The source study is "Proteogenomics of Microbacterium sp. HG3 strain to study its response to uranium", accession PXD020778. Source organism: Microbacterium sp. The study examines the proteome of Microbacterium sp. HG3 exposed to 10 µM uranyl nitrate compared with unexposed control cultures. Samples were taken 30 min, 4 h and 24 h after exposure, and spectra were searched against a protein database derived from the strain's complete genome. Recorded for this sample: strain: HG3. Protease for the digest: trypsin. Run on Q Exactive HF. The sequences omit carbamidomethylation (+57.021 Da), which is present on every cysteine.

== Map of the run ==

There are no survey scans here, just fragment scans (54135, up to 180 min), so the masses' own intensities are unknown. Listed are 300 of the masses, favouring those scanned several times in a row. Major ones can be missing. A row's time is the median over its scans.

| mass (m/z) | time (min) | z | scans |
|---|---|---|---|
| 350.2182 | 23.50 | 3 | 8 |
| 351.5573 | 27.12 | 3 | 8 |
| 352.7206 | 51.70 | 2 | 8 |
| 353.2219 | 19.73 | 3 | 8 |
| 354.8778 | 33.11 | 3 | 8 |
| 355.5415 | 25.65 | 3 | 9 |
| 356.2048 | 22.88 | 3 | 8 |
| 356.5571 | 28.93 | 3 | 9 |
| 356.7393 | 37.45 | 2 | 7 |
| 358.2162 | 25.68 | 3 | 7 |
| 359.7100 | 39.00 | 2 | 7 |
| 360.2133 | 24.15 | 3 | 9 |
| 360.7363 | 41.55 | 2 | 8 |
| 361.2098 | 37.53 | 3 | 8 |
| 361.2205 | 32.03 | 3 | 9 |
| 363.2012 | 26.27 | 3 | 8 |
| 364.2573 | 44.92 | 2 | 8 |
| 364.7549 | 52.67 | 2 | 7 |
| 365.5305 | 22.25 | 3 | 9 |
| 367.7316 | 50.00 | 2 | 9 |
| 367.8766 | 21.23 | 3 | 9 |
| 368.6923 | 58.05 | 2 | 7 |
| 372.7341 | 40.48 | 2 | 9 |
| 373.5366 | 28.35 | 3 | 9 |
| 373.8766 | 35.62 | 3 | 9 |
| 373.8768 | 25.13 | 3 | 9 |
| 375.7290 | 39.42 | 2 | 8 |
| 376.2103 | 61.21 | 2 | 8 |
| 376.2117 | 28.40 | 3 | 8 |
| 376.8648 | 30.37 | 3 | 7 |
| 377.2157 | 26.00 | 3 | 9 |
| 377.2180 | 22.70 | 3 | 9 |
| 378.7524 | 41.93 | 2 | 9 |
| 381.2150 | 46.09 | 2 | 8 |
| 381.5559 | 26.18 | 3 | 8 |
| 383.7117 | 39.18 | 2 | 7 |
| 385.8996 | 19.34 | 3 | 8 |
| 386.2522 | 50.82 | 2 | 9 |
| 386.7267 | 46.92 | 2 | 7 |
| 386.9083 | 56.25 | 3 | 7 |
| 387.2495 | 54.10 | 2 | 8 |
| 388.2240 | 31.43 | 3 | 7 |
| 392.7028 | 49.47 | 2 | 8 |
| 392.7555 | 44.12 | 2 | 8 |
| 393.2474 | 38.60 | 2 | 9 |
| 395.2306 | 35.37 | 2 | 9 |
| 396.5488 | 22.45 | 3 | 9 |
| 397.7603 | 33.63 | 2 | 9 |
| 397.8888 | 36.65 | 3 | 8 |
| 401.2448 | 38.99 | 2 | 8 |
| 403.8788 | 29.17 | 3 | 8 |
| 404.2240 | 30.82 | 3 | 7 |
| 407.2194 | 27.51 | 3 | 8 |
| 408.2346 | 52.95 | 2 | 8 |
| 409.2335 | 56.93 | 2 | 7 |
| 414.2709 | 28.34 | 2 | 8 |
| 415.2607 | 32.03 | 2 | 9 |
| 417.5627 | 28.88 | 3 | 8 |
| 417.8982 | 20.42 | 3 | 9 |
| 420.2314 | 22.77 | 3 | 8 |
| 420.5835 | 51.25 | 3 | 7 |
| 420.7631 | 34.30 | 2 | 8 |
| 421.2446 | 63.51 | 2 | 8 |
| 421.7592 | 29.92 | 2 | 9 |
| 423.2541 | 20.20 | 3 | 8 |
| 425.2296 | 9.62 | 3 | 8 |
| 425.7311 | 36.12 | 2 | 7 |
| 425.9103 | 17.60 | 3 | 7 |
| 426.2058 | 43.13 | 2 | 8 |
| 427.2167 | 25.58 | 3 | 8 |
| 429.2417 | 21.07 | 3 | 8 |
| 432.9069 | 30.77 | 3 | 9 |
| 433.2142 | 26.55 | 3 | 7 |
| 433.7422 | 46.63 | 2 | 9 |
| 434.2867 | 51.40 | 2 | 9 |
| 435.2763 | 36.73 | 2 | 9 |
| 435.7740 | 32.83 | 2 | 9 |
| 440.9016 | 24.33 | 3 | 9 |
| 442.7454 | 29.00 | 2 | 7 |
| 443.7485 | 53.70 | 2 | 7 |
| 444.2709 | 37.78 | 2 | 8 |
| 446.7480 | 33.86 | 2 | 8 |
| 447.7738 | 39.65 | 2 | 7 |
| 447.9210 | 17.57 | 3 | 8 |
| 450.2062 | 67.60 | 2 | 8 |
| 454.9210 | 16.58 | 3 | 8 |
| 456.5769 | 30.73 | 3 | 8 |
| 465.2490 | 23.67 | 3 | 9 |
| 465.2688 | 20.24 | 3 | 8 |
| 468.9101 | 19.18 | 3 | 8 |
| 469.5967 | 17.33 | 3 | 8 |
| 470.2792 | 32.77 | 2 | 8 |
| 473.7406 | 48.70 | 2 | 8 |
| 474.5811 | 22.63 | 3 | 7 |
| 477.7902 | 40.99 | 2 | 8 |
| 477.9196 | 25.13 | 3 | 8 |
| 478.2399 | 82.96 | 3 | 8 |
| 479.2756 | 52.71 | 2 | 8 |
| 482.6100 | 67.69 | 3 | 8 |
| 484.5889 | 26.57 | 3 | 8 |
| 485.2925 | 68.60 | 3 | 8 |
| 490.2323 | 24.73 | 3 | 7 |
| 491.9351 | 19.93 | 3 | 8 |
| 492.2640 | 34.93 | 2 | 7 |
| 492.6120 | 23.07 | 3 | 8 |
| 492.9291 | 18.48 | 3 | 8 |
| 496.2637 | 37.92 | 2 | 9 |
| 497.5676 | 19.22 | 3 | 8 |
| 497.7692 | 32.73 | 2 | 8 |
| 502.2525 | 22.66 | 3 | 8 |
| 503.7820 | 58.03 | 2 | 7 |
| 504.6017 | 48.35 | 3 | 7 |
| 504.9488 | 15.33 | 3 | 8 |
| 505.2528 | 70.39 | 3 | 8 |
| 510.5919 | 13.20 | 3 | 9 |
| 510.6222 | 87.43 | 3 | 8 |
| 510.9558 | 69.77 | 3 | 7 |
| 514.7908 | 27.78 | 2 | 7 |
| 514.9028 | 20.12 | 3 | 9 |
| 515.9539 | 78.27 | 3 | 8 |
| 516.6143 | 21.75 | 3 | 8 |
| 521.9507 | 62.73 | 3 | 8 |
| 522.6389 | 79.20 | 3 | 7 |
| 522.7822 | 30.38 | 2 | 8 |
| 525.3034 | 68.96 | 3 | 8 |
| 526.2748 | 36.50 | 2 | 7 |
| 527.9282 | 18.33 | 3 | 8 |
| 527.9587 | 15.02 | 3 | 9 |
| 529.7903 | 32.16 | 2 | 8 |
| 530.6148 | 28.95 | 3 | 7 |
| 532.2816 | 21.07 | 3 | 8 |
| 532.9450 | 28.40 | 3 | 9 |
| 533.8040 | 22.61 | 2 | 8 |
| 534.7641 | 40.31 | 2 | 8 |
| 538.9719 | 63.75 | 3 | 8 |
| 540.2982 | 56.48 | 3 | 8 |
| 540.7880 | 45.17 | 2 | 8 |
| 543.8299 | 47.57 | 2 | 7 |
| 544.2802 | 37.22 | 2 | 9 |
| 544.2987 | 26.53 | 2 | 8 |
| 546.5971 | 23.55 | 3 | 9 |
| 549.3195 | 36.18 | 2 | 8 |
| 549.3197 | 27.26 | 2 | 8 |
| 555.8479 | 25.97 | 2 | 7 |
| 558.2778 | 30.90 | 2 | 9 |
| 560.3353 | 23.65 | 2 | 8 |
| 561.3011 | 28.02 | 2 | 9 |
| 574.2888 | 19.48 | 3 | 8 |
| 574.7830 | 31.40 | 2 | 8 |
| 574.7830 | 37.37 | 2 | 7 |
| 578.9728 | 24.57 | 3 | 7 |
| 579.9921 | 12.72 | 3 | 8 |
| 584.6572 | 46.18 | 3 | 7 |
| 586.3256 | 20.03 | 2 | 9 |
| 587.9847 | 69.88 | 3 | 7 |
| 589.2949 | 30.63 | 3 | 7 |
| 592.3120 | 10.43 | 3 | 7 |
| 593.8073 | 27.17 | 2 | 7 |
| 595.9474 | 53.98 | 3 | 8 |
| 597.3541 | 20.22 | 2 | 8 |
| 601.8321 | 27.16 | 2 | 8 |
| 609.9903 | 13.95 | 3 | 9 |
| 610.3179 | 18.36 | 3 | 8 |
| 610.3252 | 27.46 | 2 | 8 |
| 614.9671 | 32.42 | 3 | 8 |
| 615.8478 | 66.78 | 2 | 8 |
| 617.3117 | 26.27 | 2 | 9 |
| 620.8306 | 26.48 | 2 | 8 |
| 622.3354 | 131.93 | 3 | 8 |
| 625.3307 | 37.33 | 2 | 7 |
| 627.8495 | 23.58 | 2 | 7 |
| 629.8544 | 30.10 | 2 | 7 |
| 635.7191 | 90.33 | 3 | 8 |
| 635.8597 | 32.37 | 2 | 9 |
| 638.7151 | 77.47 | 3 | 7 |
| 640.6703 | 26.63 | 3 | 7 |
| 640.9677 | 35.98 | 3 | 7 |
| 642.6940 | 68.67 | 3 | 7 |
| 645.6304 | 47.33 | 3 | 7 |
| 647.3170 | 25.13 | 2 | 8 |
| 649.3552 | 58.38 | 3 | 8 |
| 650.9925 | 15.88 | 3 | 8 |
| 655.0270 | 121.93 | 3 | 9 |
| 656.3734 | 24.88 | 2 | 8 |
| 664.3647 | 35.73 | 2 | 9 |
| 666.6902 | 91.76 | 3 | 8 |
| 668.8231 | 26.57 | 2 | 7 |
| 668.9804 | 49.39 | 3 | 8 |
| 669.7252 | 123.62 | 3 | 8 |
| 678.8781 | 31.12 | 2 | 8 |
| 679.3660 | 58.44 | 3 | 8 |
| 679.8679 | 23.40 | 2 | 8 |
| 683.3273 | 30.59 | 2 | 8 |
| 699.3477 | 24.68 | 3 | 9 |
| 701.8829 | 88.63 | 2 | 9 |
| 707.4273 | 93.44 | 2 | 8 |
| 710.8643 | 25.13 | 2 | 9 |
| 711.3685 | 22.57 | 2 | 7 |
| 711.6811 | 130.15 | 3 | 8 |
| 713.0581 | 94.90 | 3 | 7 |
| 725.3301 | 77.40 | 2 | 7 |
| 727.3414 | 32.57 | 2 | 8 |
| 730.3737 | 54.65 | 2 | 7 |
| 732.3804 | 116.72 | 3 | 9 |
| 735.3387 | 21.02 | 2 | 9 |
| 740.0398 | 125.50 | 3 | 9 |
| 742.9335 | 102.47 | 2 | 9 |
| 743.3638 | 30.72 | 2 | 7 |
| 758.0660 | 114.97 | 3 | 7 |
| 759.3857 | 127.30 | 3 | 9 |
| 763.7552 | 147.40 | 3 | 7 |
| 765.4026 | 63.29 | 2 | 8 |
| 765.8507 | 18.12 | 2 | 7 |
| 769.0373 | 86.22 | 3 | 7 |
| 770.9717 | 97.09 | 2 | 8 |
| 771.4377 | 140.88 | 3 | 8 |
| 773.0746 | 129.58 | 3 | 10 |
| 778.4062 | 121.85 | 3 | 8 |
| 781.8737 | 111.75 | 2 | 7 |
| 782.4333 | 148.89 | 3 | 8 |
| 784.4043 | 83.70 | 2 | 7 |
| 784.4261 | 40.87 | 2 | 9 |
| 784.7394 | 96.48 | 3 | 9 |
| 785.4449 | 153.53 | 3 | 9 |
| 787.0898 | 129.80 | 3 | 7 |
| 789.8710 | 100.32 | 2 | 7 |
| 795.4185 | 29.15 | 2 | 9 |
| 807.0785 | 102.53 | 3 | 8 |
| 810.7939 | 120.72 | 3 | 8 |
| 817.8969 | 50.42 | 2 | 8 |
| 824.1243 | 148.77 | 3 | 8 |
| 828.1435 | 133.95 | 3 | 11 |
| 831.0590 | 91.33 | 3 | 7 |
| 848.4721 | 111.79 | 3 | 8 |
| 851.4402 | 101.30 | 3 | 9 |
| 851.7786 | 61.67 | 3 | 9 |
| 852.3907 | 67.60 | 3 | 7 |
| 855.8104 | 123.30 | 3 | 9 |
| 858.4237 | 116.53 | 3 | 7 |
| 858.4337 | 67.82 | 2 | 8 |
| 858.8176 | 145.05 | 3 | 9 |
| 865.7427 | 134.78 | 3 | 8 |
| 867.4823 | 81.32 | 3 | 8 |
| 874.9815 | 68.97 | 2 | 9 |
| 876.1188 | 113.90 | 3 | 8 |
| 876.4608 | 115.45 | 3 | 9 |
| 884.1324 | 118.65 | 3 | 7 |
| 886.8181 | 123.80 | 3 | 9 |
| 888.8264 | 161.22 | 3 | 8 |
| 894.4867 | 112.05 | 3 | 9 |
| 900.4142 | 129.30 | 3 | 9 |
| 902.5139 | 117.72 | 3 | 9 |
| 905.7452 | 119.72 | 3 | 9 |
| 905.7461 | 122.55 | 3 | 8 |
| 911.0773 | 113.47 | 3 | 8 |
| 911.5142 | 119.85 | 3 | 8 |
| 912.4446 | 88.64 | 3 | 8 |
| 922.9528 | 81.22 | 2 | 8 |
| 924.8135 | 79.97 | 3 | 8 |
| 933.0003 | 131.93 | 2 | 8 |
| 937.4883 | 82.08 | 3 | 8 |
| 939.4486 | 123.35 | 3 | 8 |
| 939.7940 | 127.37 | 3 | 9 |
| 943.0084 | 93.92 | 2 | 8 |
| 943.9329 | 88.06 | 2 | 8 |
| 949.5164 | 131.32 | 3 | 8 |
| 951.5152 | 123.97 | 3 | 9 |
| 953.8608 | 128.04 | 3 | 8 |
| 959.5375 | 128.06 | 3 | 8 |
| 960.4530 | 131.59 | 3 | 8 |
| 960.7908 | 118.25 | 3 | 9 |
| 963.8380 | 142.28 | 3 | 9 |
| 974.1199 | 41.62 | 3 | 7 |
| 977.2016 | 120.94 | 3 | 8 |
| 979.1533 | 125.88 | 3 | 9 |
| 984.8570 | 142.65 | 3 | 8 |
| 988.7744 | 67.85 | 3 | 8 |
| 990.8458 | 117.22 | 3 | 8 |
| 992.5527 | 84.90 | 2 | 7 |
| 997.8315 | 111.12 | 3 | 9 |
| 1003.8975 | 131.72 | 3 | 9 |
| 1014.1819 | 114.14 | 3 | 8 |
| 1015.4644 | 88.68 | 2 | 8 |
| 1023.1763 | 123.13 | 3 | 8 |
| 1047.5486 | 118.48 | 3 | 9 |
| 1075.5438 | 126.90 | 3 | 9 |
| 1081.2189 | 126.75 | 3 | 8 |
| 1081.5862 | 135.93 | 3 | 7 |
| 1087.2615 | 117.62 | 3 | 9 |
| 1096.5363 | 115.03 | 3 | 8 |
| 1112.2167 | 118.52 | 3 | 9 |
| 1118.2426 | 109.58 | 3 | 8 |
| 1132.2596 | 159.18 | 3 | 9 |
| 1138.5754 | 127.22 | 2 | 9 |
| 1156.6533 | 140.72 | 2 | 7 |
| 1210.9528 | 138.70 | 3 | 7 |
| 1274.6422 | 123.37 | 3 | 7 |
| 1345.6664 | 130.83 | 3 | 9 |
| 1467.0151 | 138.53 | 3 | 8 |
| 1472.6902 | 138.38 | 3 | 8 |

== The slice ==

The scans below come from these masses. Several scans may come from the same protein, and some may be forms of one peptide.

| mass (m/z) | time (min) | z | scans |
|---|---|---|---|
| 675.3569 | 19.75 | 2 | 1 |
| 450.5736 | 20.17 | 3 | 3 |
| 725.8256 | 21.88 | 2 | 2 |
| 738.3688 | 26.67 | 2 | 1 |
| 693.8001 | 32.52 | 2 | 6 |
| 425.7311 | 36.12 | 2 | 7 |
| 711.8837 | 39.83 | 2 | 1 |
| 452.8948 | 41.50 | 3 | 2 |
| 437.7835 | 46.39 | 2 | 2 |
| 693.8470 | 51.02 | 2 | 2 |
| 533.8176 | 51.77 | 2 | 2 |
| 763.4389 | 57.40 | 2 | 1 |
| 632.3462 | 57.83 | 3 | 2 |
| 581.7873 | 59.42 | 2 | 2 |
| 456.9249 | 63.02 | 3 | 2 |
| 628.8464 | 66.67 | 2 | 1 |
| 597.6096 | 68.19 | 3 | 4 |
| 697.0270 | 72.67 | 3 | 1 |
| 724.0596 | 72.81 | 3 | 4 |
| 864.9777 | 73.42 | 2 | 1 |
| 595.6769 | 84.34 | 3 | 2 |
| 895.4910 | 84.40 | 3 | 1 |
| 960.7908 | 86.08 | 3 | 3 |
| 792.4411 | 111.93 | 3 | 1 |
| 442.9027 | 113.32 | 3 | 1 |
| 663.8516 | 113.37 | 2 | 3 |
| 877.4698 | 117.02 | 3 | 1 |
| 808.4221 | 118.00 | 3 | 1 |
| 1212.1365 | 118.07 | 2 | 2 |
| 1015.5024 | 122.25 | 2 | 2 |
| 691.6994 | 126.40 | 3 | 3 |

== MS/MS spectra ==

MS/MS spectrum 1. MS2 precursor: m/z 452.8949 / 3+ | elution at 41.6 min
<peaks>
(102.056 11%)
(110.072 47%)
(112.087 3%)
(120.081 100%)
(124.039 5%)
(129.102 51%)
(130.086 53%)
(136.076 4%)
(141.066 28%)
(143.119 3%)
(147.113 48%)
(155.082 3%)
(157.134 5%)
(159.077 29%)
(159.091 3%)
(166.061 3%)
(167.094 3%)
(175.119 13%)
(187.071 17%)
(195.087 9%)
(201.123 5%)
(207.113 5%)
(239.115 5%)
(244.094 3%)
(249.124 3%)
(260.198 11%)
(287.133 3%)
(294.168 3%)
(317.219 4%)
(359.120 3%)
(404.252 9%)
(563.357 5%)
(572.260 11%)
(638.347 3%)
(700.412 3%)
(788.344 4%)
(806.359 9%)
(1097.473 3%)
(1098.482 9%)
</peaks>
Peak identities:
- y(1), 147.11
- y(2), 260.20
- y(3), 317.22
- y(4), 404.25
- y(6), 638.35
- b(2), 294.17
- b(4), 572.26
- b(6), 806.36
- b(9), 1097.47
- y(1)-H2O, 129.10
- y(1)-NH3, 130.09
- b(6)-H2O, 788.34
- immonium H, 110.07
- immonium R-NH3, 112.09
- immonium F, 120.08
- immonium Y, 136.08
Match: HRYDFSFSGLK
Reliability: high, 99%
Runners-up: none
Source protein: tRNA N6-adenosine threonylcarbamoyltransferase (tsaD, A0A4Y4B9K2, Microbacterium maritypicum)

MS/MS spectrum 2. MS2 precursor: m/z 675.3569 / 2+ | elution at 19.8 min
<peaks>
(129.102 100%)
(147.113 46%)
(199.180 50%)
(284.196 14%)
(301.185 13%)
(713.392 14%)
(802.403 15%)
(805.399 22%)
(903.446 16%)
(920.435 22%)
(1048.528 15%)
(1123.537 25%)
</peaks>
Peak identities:
- y(1), 147.11
- y(3), 301.19
- y(7), 802.40
- y(8), 903.45
- y(10), 1123.54
- b(3), 284.20
- y(1)-H2O, 129.10
- a(2), 199.18
Match: LLGYTEESRPGK
Reliability: high, 99%
Runners-up: none

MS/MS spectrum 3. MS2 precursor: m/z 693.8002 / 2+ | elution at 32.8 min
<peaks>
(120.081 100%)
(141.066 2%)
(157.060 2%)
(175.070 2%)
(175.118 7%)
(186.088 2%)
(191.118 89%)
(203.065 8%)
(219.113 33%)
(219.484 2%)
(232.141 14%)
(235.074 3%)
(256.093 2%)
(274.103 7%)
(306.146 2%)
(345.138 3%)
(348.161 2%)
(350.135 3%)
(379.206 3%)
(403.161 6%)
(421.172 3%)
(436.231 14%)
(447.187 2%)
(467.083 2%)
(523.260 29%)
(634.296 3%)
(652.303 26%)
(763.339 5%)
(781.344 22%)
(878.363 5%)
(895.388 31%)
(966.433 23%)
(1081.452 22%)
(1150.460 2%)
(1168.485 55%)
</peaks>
Peak identities:
- y(1), 175.12
- y(2), 232.14
- y(3), 379.21
- y(4), 436.23
- y(5), 523.26
- y(6), 652.30
- y(7), 781.34
- y(8), 895.39
- y(9), 966.43
- y(10), 1081.45
- y(11), 1168.49
- b(2), 219.11
- b(3), 306.15
- b(4), 421.17
- y(6)-H2O, 634.30
- y(7)-H2O, 763.34
- y(8)-NH3, 878.36
- y(11)-H2O, 1150.46
- b(4)-H2O, 403.16
- a(2), 191.12
- int(SD-CO), 175.07
- int(AN), 186.09
- int(SD), 203.07
- int(SDA-H2O), 256.09
- int(SDA), 274.10
- int(FSD), 350.14
- immonium F, 120.08
Match: AFSDANEESGFGR
Reliability: high, 99%
Runners-up: none
Source protein: Cytochrome bc1 complex Rieske iron-sulfur subunit (F6W70_10195, A0AAD3X840, Microbacterium maritypicum)

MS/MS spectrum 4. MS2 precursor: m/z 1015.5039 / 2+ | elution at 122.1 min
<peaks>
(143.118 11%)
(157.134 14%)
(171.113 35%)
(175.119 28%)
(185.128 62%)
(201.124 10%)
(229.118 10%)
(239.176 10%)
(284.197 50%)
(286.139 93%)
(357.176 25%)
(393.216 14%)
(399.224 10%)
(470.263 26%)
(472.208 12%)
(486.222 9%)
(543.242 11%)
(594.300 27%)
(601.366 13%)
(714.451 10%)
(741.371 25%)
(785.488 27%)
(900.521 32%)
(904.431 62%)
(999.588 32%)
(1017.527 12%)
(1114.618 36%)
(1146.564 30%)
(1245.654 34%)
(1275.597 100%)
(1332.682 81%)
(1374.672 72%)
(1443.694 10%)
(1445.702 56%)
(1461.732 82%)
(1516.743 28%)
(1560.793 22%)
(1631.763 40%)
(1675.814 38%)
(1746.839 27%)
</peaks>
Peak identities:
- y(1), 175.12
- y(5), 594.30
- y(6), 741.37
- y(7), 904.43
- y(8), 1017.53
- y(9), 1146.56
- y(10), 1275.60
- y(11), 1374.67
- y(12), 1445.70
- y(13), 1516.74
- y(14), 1631.76
- b(2), 171.11
- b(3), 286.14
- b(4), 399.22
- a(2), 143.12
- int(ID-CO), 201.12
- int(ID), 229.12
- int(DAAV), 357.18
Match: GIDIDAAVEEIYFGQFSR
Reliability: fairly high, 90%
Runners-up: none
Probable second peptide in the scan: ALVADVESMDVDALAEIIR, 2+, precursor 1015.53. Ions: b(2) 185.13, b(3) 284.20, b(5) 470.26, y(5) 601.37, y(6) 714.45, y(7) 785.49, y(8) 900.52, y(9) 999.59, y(10) 1114.62, y(11) 1245.65, y(12) 1332.68, y(13) 1461.73, y(14) 1560.79, y(15) 1675.81

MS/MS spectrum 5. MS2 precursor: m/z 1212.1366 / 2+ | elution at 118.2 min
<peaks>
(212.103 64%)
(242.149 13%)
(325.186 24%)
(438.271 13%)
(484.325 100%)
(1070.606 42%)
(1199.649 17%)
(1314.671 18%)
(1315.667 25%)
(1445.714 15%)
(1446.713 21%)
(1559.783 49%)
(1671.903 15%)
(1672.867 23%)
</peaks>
Peak identities:
- y(4), 484.33
- y(10), 1070.61
- y(11), 1199.65
- y(12), 1314.67
- y(13), 1445.71
- y(15), 1671.90
- b(3), 242.15
- int(PN), 212.10
- int(PNI), 325.19
- int(PNIL), 438.27
- y(12) isotope, 1315.67
- y(13) isotope, 1446.71
Match: GLAADPNILLMDEPFGAVDPIVR
Reliability: fairly high, 90%
Runners-up: none
Source protein: ABC-type quaternary amine transporter (MLI01_00650, A0A4Y4B3W6, Microbacterium maritypicum)

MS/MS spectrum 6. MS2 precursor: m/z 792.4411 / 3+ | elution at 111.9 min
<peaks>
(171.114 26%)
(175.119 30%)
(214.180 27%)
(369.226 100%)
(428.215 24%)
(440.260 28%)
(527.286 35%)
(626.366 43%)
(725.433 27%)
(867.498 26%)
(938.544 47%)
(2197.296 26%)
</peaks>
Peak identities:
- y(1), 175.12
- y(3), 369.23
- y(4), 440.26
- y(5), 527.29
- y(6), 626.37
- y(7), 725.43
- y(9), 867.50
- y(10), 938.54
- b(2), 171.11
- b(5), 428.22
Match: AVADAAGLLPSSVDAVAAAVVSAPPR
Reliability: fairly high, 90%
Runners-up: none

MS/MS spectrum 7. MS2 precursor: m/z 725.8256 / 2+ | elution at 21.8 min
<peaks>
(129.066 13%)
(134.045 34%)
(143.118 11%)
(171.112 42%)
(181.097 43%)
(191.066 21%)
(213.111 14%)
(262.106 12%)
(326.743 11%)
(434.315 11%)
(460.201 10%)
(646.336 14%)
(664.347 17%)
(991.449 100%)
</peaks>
Peak identities:
- y(1), 134.05
- y(2), 191.07
- y(3), 262.11
- y(5), 460.20
- b(2), 171.11
- b(7), 664.35
- b(10), 991.45
- b(7)-H2O, 646.34
- a(2), 143.12
- int(AG), 129.07
Match: GLAPHSTPDDPTAGD
Reliability: fairly high, 90%
Runners-up: none
Source protein: a variant or close relative of Cytochrome bc1 complex Rieske iron-sulfur subunit (F6W70_10195, A0AAD3X840, Microbacterium maritypicum)

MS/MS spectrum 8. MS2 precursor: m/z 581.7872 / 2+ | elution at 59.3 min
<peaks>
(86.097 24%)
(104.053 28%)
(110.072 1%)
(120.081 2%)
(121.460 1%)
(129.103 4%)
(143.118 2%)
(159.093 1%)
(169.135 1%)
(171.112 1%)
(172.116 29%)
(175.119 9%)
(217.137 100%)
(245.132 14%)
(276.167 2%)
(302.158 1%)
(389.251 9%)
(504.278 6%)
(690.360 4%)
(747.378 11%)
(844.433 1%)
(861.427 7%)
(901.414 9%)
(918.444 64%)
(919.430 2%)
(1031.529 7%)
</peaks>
Peak identities:
- y(1), 175.12
- y(2), 276.17
- y(3), 389.25
- y(4), 504.28
- y(5), 690.36
- y(6), 747.38
- y(7), 861.43
- y(8), 918.44
- y(9), 1031.53
- b(2), 245.13
- b(3), 302.16
- y(8)-NH3, 901.41
- a(2), 217.14
- int(IG-CO), 143.12
- int(IG), 171.11
- immonium L/I, 86.10
- immonium M, 104.05
- immonium W, 159.09
Match: MIGNGWDLTR
Reliability: high, 99%
Runners-up: none
Source protein: Threonine--tRNA ligase (thrS, A0AAD3X8C7, Microbacterium maritypicum)

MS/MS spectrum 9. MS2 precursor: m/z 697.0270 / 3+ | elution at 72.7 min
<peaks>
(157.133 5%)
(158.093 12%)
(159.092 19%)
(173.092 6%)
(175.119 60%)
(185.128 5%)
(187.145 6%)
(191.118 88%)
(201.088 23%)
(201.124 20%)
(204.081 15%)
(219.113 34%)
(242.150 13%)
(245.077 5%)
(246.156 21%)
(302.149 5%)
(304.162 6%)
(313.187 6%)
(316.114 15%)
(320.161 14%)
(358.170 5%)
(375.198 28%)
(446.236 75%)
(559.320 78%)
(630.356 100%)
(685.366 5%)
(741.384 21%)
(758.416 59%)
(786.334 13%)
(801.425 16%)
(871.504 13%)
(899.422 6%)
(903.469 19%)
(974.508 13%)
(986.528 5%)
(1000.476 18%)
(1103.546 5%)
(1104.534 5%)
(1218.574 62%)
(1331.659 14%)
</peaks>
Peak identities:
- y(1), 175.12
- y(2), 304.16
- y(3), 375.20
- y(4), 446.24
- y(5), 559.32
- y(6), 630.36
- y(7), 758.42
- y(8), 871.50
- y(9), 986.53
- b(2), 219.11
- b(3), 320.16
- b(8), 903.47
- b(9), 974.51
- b(10), 1103.55
- b(11), 1218.57
- b(12), 1331.66
- y(1)-NH3, 158.09
- y(3)-NH3, 358.17
- y(7)-NH3, 741.38
- b(3)-H2O, 302.15
- a(2), 191.12
- int(AL-CO), 157.13
- int(AE-CO), 173.09
- int(AL), 185.13
- int(AE), 201.09
- int(LQ), 242.15
- int(ED), 245.08
- int(LQA), 313.19
- int(AED), 316.11
Match: AFTLNRAEAEDLQALAAER
Reliability: high, 99%
Runners-up: none
Source protein: Gfo/Idh/MocA family oxidoreductase (NMQ05_12830, A0ACD4B366, Microbacterium maritypicum)

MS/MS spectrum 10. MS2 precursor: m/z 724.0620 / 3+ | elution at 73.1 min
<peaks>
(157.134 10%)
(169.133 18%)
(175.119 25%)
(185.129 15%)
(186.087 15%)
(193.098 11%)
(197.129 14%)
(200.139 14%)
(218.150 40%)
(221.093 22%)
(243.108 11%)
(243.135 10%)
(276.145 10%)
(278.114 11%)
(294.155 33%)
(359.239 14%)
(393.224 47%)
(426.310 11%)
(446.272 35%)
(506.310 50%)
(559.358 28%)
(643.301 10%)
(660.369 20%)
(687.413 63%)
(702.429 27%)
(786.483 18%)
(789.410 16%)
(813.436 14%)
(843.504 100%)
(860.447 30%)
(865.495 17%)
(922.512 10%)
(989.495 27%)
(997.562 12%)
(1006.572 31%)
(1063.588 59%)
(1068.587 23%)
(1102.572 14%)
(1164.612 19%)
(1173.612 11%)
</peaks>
Peak identities:
- y(1), 175.12
- y(3), 359.24
- y(4), 446.27
- y(5), 559.36
- y(6), 687.41
- y(7), 786.48
- y(8), 843.50
- y(9), 1006.57
- y(10), 1063.59
- b(3), 294.16
- b(4), 393.22
- b(5), 506.31
- b(7), 702.43
- b(8), 865.50
- b(9), 922.51
- b(12), 1164.61
- b(3)-H2O, 276.15
- int(AL-CO), 157.13
- int(PV-CO), 169.13
- int(AL), 185.13
- int(GQ), 186.09
- int(YG-CO), 193.10
- int(PV), 197.13
- int(YG), 221.09
- int(GGQ), 243.11
- int(YGG), 278.11
Match: GVHVLPVYGGQGYGVQLSALR
Reliability: high, 99%
Runners-up: none

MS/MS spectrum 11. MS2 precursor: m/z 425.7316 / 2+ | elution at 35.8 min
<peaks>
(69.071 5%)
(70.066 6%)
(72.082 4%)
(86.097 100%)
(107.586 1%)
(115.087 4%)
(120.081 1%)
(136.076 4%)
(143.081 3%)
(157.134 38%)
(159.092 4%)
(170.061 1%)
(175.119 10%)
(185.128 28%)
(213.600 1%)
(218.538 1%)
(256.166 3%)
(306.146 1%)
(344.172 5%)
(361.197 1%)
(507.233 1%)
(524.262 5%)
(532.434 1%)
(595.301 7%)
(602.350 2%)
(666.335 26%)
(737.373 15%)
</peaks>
Peak identities:
- y(1), 175.12
- y(2), 361.20
- y(3), 524.26
- y(4), 595.30
- y(5), 666.34
- y(6), 737.37
- b(2), 185.13
- b(3), 256.17
- y(2)-NH3, 344.17
- y(3)-NH3, 507.23
- a(2), 157.13
- int(AA-CO), 115.09
- int(AA), 143.08
- int(AAY), 306.15
- immonium L/I, 86.10
- immonium Y, 136.08
- immonium W, 159.09
Match: IAAAYWR
Reliability: high, 99%
Runners-up: none
Source protein: Threonine--tRNA ligase (thrS, A0AAD3X8C7, Microbacterium maritypicum)

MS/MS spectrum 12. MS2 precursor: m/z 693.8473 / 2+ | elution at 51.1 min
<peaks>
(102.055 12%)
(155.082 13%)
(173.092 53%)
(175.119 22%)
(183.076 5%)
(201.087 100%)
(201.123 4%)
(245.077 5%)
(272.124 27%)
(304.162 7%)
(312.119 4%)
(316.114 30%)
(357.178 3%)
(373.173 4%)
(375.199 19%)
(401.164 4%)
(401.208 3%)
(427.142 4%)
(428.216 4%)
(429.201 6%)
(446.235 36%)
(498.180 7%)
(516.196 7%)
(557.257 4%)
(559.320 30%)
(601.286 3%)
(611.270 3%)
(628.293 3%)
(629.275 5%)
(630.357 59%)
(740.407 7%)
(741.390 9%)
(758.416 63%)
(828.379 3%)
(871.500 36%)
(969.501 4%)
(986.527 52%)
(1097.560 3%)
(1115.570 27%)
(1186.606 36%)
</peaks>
Compared with scan 9, the neutral mass is about 702.38 Da lighter. Recurring here: scan 9's y(2), y(3), y(4), y(5), y(6), y(7), y(8) and y(9). Shifted by that mass: that scan's b(8) to 201.09 (b(2) here), b(9) to 272.12 (b(3) here), b(10) to 401.16 (b(4) here), b(11) to 516.20 (b(5) here), b(12) to 629.28 (b(6) here).
Peak identities:
- y(1), 175.12
- y(2), 304.16
- y(3), 375.20
- y(4), 446.24
- y(5), 559.32
- y(6), 630.36
- y(7), 758.42
- y(8), 871.50
- y(9), 986.53
- y(10), 1115.57
- y(11), 1186.61
- b(2), 201.09
- b(3), 272.12
- b(4), 401.16
- b(5), 516.20
- b(6), 629.28
- b(8), 828.38
- y(7)-H2O, 740.41
- y(7)-NH3, 741.39
- y(9)-NH3, 969.50
- y(10)-H2O, 1097.56
- b(2)-H2O, 183.08
- b(5)-H2O, 498.18
- b(6)-H2O, 611.27
- a(2), 173.09
- a(4), 373.17
- a(6), 601.29
- int(ED), 245.08
- int(AED), 316.11
- int(DLQ), 357.18
- int(DLQA), 428.22
- int(AEDL), 429.20
- immonium E, 102.06
Match: AEAEDLQALAAER
Reliability: high, 99%
Runners-up: none
Source protein: Gfo/Idh/MocA family oxidoreductase (NMQ05_12830, A0ACD4B366, Microbacterium maritypicum)

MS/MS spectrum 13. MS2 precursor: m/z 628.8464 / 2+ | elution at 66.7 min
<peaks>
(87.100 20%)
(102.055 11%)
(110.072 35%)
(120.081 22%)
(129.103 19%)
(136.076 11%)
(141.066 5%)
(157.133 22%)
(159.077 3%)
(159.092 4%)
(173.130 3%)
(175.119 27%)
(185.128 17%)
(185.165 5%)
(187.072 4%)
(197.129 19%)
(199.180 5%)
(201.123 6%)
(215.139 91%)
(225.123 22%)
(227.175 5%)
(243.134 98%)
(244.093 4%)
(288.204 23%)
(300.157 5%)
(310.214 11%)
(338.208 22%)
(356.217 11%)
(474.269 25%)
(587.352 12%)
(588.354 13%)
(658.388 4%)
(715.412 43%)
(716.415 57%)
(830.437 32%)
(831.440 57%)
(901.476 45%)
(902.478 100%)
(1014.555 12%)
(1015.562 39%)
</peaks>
Peak identities:
- y(1), 175.12
- y(2), 288.20
- y(4), 474.27
- y(5), 587.35
- y(6), 658.39
- y(7), 715.41
- y(8), 830.44
- y(9), 901.48
- y(10), 1014.56
- b(2), 243.13
- b(3), 356.22
- b(2)-H2O, 225.12
- b(3)-H2O, 338.21
- a(1), 102.06
- a(2), 215.14
- int(IA-CO), 157.13
- int(AD-CO), 159.08
- int(IA), 185.13
- int(AD), 187.07
- int(LI-CO), 199.18
- int(LI), 227.18
- int(ADG), 244.09
- int(IAD), 300.16
Match: ELIADGALGEIR
Reliability: high, 99%
Runners-up: none
Source protein: Gfo/Idh/MocA family oxidoreductase (NMQ05_12830, A0ACD4B366, Microbacterium maritypicum)

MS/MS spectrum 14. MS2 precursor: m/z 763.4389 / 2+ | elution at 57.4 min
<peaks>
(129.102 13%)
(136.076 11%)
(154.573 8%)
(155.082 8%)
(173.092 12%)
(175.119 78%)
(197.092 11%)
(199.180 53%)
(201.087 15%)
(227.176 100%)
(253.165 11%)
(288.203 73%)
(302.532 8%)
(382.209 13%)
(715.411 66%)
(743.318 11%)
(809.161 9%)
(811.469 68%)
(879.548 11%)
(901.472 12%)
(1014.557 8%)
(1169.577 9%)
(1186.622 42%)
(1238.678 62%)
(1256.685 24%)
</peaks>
Relative to scan 13, this peptide measures about 269.18 Da heavier. The peaks in common include that scan's y(1), y(2), y(7), y(9) and y(10).
Peak identities:
- y(1), 175.12
- y(2), 288.20
- y(7), 715.41
- y(9), 901.47
- y(10), 1014.56
- y(12), 1256.69
- b(7), 811.47
- b(12), 1238.68
- b(2)-NH3, 253.17
- b(3)-NH3, 382.21
- int(LI-CO), 199.18
- int(LI), 227.18
Match: IRELIADGALGEIR
Reliability: fairly high, 90%
Runners-up: none
Source protein: Gfo/Idh/MocA family oxidoreductase (NMQ05_12830, A0ACD4B366, Microbacterium maritypicum)

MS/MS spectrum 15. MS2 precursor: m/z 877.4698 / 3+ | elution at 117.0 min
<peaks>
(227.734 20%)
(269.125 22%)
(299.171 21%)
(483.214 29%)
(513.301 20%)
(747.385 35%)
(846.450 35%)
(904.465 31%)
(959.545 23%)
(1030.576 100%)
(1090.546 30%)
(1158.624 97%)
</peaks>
Peak identities:
- b(9), 846.45
- b(10), 959.55
- b(11), 1030.58
Match: AAVVAEHPALADILPRCAVMVDGVR
Reliability: low, 60%
Runners-up: none

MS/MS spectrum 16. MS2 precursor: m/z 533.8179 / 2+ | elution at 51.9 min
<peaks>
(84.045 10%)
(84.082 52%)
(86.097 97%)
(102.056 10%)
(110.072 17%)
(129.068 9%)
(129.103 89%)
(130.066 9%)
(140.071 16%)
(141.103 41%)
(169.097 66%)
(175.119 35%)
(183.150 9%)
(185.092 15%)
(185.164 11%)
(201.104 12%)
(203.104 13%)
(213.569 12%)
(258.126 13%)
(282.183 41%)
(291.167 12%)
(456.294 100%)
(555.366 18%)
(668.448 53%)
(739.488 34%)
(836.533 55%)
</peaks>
Peak identities:
- y(1), 175.12
- y(4), 456.29
- y(5), 555.37
- y(6), 668.45
- y(7), 739.49
- y(8), 836.53
- a(1), 102.06
- a(2), 203.10
- int(PA-CO), 141.10
- int(PA), 169.10
- int(PAL), 282.18
- immonium E-H2O, 84.05
- immonium L/I, 86.10
Match: ETPALVPAIR
Reliability: high, 99%
Runners-up: none

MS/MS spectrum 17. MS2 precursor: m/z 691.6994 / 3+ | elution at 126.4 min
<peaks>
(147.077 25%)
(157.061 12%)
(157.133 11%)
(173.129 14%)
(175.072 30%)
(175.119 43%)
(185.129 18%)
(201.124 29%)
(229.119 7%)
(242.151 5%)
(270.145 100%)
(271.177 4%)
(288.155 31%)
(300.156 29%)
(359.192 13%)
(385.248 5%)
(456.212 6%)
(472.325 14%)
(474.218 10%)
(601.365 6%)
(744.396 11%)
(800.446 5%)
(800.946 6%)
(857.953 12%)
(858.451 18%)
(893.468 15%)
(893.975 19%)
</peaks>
Peak identities:
- y(1), 175.12
- y(4), 472.33
- y(5), 601.37
- y(14)++, 800.45
- y(15)++, 857.95
- y(16)++, 893.47
- b(2), 175.07
- b(3), 288.16
- b(4), 359.19
- b(5), 474.22
- y(2)-NH3, 271.18
- b(2)-H2O, 157.06
- b(3)-H2O, 270.15
- b(5)-H2O, 456.21
- a(2), 147.08
- int(LA-CO), 157.13
- int(SL-CO), 173.13
- int(LA), 185.13
- int(SL), 201.12
- int(DI), 229.12
- int(LAD), 300.16
- y(14)++ isotope, 800.95
- y(15)++ isotope, 858.45
- y(16)++ isotope, 893.98
Match: SSLADIVTDADREVEALIR
Reliability: fairly high, 90%
Runners-up: none

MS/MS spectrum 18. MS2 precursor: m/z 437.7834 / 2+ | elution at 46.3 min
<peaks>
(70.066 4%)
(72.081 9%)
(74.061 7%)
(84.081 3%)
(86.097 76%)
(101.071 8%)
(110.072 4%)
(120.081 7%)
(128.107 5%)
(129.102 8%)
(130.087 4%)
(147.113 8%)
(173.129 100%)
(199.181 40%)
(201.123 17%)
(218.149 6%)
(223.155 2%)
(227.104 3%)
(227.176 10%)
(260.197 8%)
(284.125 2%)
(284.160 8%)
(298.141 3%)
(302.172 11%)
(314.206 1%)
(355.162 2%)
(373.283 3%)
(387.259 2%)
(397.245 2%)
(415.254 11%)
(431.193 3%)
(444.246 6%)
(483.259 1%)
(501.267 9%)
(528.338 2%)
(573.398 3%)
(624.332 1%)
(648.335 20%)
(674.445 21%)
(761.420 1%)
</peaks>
Peak identities:
- y(1), 147.11
- y(2), 260.20
- y(3), 373.28
- y(5), 573.40
- y(6), 674.45
- y(7)++, 387.26
- b(2), 201.12
- b(3), 302.17
- y(1)-H2O, 129.10
- y(1)-NH3, 130.09
- b(3)-H2O, 284.16
- a(1), 74.06
- a(2), 173.13
- int(SLL), 314.21
- int(TSLL), 415.25
- immonium V, 72.08
- immonium K-NH3, 84.08
- immonium L/I, 86.10
Match: TVTSLLIK
Reliability: high, 98%
Runners-up: none
Source protein: DNA polymerase III subunit beta (dnaN, A0ACD4B5K2, Microbacterium maritypicum)
Probable second peptide in the scan: LLFGPEAK, 2+, precursor 437.75. Ions: y(2) 218.15, b(2) 227.18, y(4) 444.25, y(5) 501.27, y(6) 648.34, y(7) 761.42

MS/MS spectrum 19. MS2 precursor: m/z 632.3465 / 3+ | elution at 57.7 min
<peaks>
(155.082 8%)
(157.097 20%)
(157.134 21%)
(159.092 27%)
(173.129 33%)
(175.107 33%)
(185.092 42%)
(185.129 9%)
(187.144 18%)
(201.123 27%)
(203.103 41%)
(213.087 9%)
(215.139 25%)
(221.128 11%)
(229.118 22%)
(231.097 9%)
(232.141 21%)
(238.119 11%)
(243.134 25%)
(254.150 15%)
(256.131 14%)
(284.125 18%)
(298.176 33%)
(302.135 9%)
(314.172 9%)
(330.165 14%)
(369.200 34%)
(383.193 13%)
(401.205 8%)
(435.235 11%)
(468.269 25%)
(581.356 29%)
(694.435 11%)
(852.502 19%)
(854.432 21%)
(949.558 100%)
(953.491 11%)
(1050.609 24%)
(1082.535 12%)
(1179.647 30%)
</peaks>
Peak identities:
- y(2), 232.14
- y(3), 369.20
- y(4), 468.27
- y(5), 581.36
- y(6), 694.44
- y(8), 852.50
- y(9), 949.56
- y(10), 1050.61
- y(11), 1179.65
- b(2), 203.10
- b(2)-H2O, 185.09
- b(3)-H2O, 298.18
- b(11)-H2O, 1082.54
- a(2), 175.11
- int(PG), 155.08
- int(TV-CO), 173.13
- int(TI-CO), 187.14
- int(TV), 201.12
- int(ET-H2O), 213.09
- int(TI), 215.14
- int(VE), 229.12
- int(ET), 231.10
- int(TPG-H2O), 238.12
- int(IE), 243.13
- int(TPG), 256.13
- int(EAT-H2O), 284.13
- int(EAT), 302.14
- int(IEA), 314.17
- int(TVE), 330.17
- int(EATV), 401.21
Match: TTIEATVETPGTILVHGR
Reliability: high, 99%
Runners-up: none
Source protein: DNA polymerase III subunit beta (dnaN, A0ACD4B5K2, Microbacterium maritypicum)

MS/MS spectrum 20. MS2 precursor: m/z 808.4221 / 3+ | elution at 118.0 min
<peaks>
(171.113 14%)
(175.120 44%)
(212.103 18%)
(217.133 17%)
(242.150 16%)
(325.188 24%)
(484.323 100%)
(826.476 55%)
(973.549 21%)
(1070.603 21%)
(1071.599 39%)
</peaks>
The same neutral mass as scan 5, at another charge and at about the same time. Shared peaks include that scan's b(3), y(4) and y(10).
Peak identities:
- y(1), 175.12
- y(4), 484.32
- y(8), 826.48
- y(9), 973.55
- y(10), 1070.60
- b(2), 171.11
- b(3), 242.15
- int(PN), 212.10
- int(PNI), 325.19
Match: GLAADPNILLMDEPFGAVDPIVR
Reliability: fairly high, 90%
Runners-up: none
Source protein: ABC-type quaternary amine transporter (MLI01_00650, A0A4Y4B3W6, Microbacterium maritypicum)

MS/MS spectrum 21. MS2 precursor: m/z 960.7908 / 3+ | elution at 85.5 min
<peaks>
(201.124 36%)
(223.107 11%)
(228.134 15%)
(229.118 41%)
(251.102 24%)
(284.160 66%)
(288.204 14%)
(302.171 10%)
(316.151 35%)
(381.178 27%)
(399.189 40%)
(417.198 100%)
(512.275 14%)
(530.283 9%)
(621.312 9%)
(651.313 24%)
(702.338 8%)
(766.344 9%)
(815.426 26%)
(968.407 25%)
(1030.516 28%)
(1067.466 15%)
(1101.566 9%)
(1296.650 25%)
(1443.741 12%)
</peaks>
Peak identities:
- y(2), 288.20
- y(5), 651.31
- y(6), 766.34
- y(8), 968.41
- y(9), 1067.47
- b(3), 302.17
- b(4), 417.20
- b(5), 530.28
- y(6)-CH4SO, 702.34
- b(3)-H2O, 284.16
- b(4)-H2O, 399.19
- b(5)-H2O, 512.28
- int(SI), 201.12
- int(LN), 228.13
- int(ID), 229.12
- int(SID), 316.15
Match: TSIDLNSDLGENVADRIVSDDESM[Oxidation]LR
Reliability: fairly high, 90%
Runners-up: none

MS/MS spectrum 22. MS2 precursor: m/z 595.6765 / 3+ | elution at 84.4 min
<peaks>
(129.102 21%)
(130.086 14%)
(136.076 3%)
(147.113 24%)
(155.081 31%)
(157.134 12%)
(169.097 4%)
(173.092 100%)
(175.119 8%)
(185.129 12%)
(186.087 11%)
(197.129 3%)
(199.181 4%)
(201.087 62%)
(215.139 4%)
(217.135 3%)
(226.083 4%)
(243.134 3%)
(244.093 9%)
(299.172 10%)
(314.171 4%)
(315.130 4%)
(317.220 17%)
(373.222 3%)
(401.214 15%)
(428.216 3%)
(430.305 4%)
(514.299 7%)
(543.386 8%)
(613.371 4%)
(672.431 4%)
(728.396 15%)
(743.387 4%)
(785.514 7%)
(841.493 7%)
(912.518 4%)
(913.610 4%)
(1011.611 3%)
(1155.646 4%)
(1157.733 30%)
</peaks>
Peak identities:
- y(1), 147.11
- y(3), 317.22
- y(4), 430.31
- y(5), 543.39
- y(6), 672.43
- y(7), 785.51
- y(8), 913.61
- y(10), 1157.73
- b(2), 201.09
- b(3), 314.17
- y(1)-H2O, 129.10
- y(1)-NH3, 130.09
- a(2), 173.09
- int(LA-CO), 157.13
- int(LA), 185.13
- int(AN), 186.09
- int(EL-CO), 215.14
- int(NE-H2O), 226.08
- int(EL), 243.13
- int(NE), 244.09
- int(LAN), 299.17
- int(ANE), 315.13
- int(PFK), 373.22
- int(ELAN), 428.22
Match: AELANEPFKLELIGLK
Reliability: high, 99%
Runners-up: none
Source protein: Threonine--tRNA ligase (thrS, A0AAD3X8C7, Microbacterium maritypicum)

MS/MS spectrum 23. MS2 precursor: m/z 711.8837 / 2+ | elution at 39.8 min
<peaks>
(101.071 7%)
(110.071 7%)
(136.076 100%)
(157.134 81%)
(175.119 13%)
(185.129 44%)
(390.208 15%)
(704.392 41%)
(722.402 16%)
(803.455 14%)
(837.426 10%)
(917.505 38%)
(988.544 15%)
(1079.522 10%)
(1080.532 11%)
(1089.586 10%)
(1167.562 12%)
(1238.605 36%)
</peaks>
Peak identities:
- y(7), 704.39
- y(8), 803.46
- y(9), 917.51
- y(10), 988.54
- y(11), 1089.59
- int(IA-CO), 157.13
- int(IA), 185.13
- immonium Q, 101.07
- immonium Y, 136.08
Match: LGYTANVSAQSIAK
Reliability: fairly high, 90%
Runners-up: none

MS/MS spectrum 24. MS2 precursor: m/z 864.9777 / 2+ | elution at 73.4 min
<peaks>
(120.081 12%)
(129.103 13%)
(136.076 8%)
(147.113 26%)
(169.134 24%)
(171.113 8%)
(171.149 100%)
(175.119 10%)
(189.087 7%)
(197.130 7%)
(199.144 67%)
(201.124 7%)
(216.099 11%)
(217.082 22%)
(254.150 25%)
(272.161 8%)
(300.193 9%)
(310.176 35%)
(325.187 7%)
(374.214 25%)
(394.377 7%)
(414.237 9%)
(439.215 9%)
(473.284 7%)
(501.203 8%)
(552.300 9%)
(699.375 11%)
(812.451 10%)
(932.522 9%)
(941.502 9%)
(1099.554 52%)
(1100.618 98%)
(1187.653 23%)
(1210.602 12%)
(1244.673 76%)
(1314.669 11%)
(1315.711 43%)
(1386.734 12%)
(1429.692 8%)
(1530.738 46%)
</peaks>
Peak identities:
- y(1), 175.12
- y(3), 374.21
- y(4), 473.28
- y(8), 932.52
- y(10), 1100.62
- y(11), 1187.65
- y(12), 1244.67
- y(13), 1315.71
- y(14), 1386.73
- b(2), 171.11
- b(3), 272.16
- b(5), 414.24
- b(3)-H2O, 254.15
- b(4)-H2O, 325.19
- int(AGS), 216.10
- immonium F, 120.08
Match: GLTAAAGSPAFAQLVAQR
Reliability: high, 99%
Runners-up: none
Probable second peptide in the scan: VVTDSQGTELFLEYK, 2+, precursor 864.94. Ions: y(1) 147.11, b(2) 199.14, b(3) 300.19, y(2) 310.18, y(3) 439.22, y(4) 552.30, y(5) 699.38, y(6) 812.45, y(7) 941.50, y(12) 1429.69, y(13) 1530.74

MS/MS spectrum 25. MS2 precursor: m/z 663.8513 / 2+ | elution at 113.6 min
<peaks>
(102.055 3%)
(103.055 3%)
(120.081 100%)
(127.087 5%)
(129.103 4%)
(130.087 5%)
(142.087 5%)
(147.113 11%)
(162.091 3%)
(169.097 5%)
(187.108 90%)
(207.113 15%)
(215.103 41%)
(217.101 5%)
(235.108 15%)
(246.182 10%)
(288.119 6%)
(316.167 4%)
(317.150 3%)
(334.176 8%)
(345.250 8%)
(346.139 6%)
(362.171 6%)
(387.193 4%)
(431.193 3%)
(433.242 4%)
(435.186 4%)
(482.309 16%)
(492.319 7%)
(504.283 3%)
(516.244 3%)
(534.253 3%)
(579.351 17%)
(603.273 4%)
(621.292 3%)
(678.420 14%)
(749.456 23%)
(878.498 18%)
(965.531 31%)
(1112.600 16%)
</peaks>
Peak identities:
- y(1), 147.11
- y(2), 246.18
- y(3), 345.25
- y(4), 492.32
- y(5), 579.35
- y(6), 678.42
- y(7), 749.46
- y(8), 878.50
- y(9), 965.53
- y(10), 1112.60
- b(2), 215.10
- b(3), 362.17
- y(1)-H2O, 129.10
- y(1)-NH3, 130.09
- b(4)-H2O, 431.19
- a(2), 187.11
- a(3), 334.18
- int(FS-CO), 207.11
- int(FS), 235.11
- int(SEA), 288.12
- int(VSFV), 433.24
- int(FSEA), 435.19
- immonium E, 102.06
- immonium F, 120.08
Match: DVFSEAVSFVVK
Reliability: high, 99%
Runners-up: none
Source protein: DNA polymerase III subunit beta (dnaN, A0ACD4B5K2, Microbacterium maritypicum)

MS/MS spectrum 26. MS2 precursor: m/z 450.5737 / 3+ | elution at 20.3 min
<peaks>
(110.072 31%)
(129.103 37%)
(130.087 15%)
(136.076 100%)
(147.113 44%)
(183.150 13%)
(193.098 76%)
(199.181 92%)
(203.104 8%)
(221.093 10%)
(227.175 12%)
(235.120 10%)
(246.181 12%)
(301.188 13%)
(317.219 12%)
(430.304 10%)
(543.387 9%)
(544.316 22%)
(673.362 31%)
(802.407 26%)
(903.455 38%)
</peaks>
The same neutral mass as scan 2, in a different charge state. Recurring here: scan 2's y(1), y(3), y(7) and y(8).
Peak identities:
- y(1), 147.11
- y(3), 301.19
- y(5), 544.32
- y(6), 673.36
- y(7), 802.41
- y(8), 903.46
- b(2), 227.18
- y(1)-H2O, 129.10
- y(1)-NH3, 130.09
- a(2), 199.18
- int(GY-CO), 193.10
- int(GY), 221.09
- immonium Y, 136.08
Match: LLGYTEESRPGK
Reliability: high, 99%
Runners-up: none

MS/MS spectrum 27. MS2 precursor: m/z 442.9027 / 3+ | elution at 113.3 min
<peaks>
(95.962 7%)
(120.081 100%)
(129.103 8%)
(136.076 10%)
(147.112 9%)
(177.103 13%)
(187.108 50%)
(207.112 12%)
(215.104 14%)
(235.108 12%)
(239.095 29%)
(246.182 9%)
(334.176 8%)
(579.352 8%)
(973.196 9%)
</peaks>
The same neutral mass as scan 25, at another charge and at about the same time. Shared peaks include scan 25's b(2), y(1), y(2) and y(5).
Peak identities:
- y(1), 147.11
- y(2), 246.18
- y(5), 579.35
- b(2), 215.10
- y(1)-H2O, 129.10
- a(2), 187.11
- a(3), 334.18
- int(FS-CO), 207.11
- int(FS), 235.11
- immonium F, 120.08
Match: DVFSEAVSFVVK
Reliability: fairly high, 90%
Runners-up: none
Source protein: DNA polymerase III subunit beta (dnaN, A0ACD4B5K2, Microbacterium maritypicum)

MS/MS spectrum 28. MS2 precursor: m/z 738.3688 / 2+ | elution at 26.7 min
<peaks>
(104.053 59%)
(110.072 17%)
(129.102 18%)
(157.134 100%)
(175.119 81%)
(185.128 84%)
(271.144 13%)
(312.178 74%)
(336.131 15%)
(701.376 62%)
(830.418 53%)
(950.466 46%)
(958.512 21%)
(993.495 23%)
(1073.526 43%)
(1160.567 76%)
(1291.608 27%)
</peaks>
Peak identities:
- y(1), 175.12
- y(2), 312.18
- y(5), 701.38
- y(6), 830.42
- y(7), 958.51
- y(8), 1073.53
- y(9), 1160.57
- y(10), 1291.61
- b(2), 185.13
- a(2), 157.13
- immonium M, 104.05
- immonium H, 110.07
Match: ALMSDKEFIEHR
Reliability: high, 98%
Runners-up: none
Source protein: Cytochrome bc1 complex Rieske iron-sulfur subunit (F6W70_10195, A0AAD3X840, Microbacterium maritypicum)

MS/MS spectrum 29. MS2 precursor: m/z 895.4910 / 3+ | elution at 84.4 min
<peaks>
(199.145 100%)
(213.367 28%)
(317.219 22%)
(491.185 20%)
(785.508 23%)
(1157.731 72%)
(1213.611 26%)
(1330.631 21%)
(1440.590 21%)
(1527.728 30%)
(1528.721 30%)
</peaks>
Relative to scan 22, the neutral mass is about 899.44 Da heavier. Shared peaks include scan 22's y(3), y(7) and y(10). Moved by the same mass: that scan's b(3) to 1213.61 (b(11) here).
Peak identities:
- y(3), 317.22
- y(7), 785.51
- y(10), 1157.73
- b(2), 199.15
- b(11), 1213.61
- b(14), 1527.73
- b(14) isotope, 1528.72
Match: VVTDEEARAELANEPFKLELIGLK
Reliability: low, 60%
Runners-up: none
Source protein: Threonine--tRNA ligase (thrS, A0AAD3X8C7, Microbacterium maritypicum), if the peptide is right

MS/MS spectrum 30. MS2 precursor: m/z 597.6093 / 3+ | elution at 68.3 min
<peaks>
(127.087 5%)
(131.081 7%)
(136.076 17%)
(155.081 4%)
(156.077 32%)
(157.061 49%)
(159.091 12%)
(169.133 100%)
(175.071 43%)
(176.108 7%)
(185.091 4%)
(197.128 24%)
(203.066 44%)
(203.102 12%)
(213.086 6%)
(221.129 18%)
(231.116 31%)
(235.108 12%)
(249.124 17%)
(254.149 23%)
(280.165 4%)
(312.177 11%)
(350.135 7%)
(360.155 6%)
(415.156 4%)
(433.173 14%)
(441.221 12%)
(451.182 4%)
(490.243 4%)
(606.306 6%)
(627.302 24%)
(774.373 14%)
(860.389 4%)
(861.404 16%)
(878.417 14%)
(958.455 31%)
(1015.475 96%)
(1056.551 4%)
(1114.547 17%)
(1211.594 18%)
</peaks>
Peak identities:
- y(1), 156.08
- y(2), 312.18
- y(3), 441.22
- y(4), 627.30
- y(5), 774.37
- y(6), 861.40
- y(7), 958.46
- y(8), 1015.48
- y(9), 1114.55
- y(10), 1211.59
- y(10)++, 606.31
- b(2), 203.07
- b(3), 350.14
- b(4), 451.18
- b(4)-H2O, 433.17
- a(2), 175.07
- int(GP-CO), 127.09
- int(GP), 155.08
- int(PV-CO), 169.13
- int(PS), 185.09
- int(PV), 197.13
- int(FT-CO), 221.13
- int(SF), 235.11
- int(FT), 249.12
- int(PVG), 254.15
- immonium W, 159.09
Match: SDFTEPVGPSFWERH
Reliability: high, 99%
Runners-up: none
Source protein: Cytochrome bc1 complex Rieske iron-sulfur subunit (F6W70_10195, A0AAD3X840, Microbacterium maritypicum)

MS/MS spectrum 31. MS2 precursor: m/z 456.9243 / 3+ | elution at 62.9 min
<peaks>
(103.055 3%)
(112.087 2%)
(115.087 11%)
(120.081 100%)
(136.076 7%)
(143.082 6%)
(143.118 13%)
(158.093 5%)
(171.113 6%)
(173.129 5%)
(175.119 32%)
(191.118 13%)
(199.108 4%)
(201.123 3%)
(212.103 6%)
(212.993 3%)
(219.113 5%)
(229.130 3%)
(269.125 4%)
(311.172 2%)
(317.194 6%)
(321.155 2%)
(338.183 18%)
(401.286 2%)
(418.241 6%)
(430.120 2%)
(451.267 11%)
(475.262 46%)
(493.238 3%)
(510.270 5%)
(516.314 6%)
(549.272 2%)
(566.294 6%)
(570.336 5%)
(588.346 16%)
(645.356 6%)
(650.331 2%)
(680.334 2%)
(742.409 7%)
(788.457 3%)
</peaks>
Peak identities:
- y(1), 175.12
- y(3), 317.19
- y(4), 418.24
- y(5), 475.26
- y(6), 588.35
- y(8), 788.46
- b(2), 143.08
- b(6), 510.27
- y(1)-NH3, 158.09
- y(2)-NH3, 229.13
- y(6)-H2O, 570.34
- b(6)-NH3, 493.24
- b(8)-H2O, 650.33
- a(2), 115.09
- int(GPN), 269.13
- int(PNV), 311.17
- immonium R-NH3, 112.09
Match: AAGPNVASIIGTAAR
Reliability: high, 99%
Runners-up: none
Source protein: Gfo/Idh/MocA family oxidoreductase (NMQ05_12830, A0ACD4B366, Microbacterium maritypicum)

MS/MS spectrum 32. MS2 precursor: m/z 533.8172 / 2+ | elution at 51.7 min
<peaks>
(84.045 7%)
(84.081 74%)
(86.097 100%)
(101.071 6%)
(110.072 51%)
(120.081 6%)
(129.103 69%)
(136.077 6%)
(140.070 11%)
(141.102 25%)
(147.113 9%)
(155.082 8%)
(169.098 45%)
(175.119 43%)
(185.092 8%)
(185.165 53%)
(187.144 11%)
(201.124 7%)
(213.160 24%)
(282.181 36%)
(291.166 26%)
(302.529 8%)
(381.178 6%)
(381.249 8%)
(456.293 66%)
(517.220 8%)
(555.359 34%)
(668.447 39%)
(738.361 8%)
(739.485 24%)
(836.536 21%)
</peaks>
Same precursor as scan 16 and at about the same time. Shared peaks include scan 16's y(1), y(4), y(5), y(6), y(7) and y(8).
Peak identities:
- y(1), 175.12
- y(4), 456.29
- y(5), 555.36
- y(6), 668.45
- y(7), 739.49
- y(8), 836.54
- b(4)-H2O, 381.18
- int(PAL), 282.18
- int(PALV), 381.25
- immonium E-H2O, 84.05
- immonium L/I, 86.10
Match: ETPALVPAIR
Reliability: high, 99%
Runners-up: none

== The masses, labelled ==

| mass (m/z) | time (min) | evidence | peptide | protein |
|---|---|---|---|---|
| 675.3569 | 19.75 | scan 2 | LLGYTEESRPGK | - |
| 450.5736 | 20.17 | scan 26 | LLGYTEESRPGK | - |
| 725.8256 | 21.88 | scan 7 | GLAPHSTPDDPTAGD | a variant or close relative of Cytochrome bc1 complex Rieske iron-sulfur subunit (A0AAD3X840) |
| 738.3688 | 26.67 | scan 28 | ALMSDKEFIEHR | Cytochrome bc1 complex Rieske iron-sulfur subunit (A0AAD3X840) |
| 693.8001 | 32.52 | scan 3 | AFSDANEESGFGR | Cytochrome bc1 complex Rieske iron-sulfur subunit (A0AAD3X840) |
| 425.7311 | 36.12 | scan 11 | IAAAYWR | thrS |
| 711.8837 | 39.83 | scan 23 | LGYTANVSAQSIAK | - |
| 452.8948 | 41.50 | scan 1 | HRYDFSFSGLK | tsaD |
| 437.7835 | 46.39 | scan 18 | TVTSLLIK | dnaN |
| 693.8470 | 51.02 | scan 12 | AEAEDLQALAAER | Gfo/Idh/MocA family oxidoreductase (A0ACD4B366) |
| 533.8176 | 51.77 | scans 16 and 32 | ETPALVPAIR | - |
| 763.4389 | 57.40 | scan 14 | IRELIADGALGEIR | Gfo/Idh/MocA family oxidoreductase (A0ACD4B366) |
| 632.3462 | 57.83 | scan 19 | TTIEATVETPGTILVHGR | dnaN |
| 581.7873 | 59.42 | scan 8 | MIGNGWDLTR | thrS |
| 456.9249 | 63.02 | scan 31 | AAGPNVASIIGTAAR | Gfo/Idh/MocA family oxidoreductase (A0ACD4B366) |
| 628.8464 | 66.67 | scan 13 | ELIADGALGEIR | Gfo/Idh/MocA family oxidoreductase (A0ACD4B366) |
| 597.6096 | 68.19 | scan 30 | SDFTEPVGPSFWERH | Cytochrome bc1 complex Rieske iron-sulfur subunit (A0AAD3X840) |
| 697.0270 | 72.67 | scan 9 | AFTLNRAEAEDLQALAAER | Gfo/Idh/MocA family oxidoreductase (A0ACD4B366) |
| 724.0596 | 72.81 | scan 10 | GVHVLPVYGGQGYGVQLSALR | - |
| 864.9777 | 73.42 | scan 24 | GLTAAAGSPAFAQLVAQR | - |
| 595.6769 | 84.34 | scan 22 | AELANEPFKLELIGLK | thrS |
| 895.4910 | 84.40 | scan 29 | VVTDEEARAELANEPFKLELIGLK (uncertain) | thrS, if the peptide is right |
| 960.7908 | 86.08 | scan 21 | TSIDLNSDLGENVADRIVSDDESM[Oxidation]LR | - |
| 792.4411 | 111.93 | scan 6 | AVADAAGLLPSSVDAVAAAVVSAPPR | - |
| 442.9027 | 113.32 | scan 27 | DVFSEAVSFVVK | dnaN |
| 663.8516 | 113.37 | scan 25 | DVFSEAVSFVVK | dnaN |
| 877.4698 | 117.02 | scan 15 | AAVVAEHPALADILPRCAVMVDGVR (uncertain) | - |
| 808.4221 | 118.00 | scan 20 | GLAADPNILLMDEPFGAVDPIVR | ABC-type quaternary amine transporter (A0A4Y4B3W6) |
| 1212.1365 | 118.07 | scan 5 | GLAADPNILLMDEPFGAVDPIVR | ABC-type quaternary amine transporter (A0A4Y4B3W6) |
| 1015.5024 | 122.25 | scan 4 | GIDIDAAVEEIYFGQFSR | - |
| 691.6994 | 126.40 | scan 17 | SSLADIVTDADREVEALIR | - |

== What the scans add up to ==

- Scans 3, 7, 28 and 30: 4 peptides of Cytochrome bc1 complex Rieske iron-sulfur subunit (F6W70_10195, A0AAD3X840, Microbacterium maritypicum) or of its close relatives.
- Scans 8, 11 and 22: 3 peptides of Threonine--tRNA ligase (thrS, A0AAD3X8C7, Microbacterium maritypicum). These scans cover residues 130-145 and 191-207 of its 662 residues. Scan 29 may belong here too.
- Scans 9, 12, 13, 14 and 31: 5 peptides of Gfo/Idh/MocA family oxidoreductase (NMQ05_12830, A0ACD4B366, Microbacterium maritypicum). These scans cover residues 96-114, 133-146 and 230-244 of its 328 residues.
- Scans 18, 19, 25 and 27: 3 peptides of DNA polymerase III subunit beta (dnaN, A0ACD4B5K2, Microbacterium maritypicum). These scans cover residues 8-19, 55-72 and 232-239 of its 380 residues.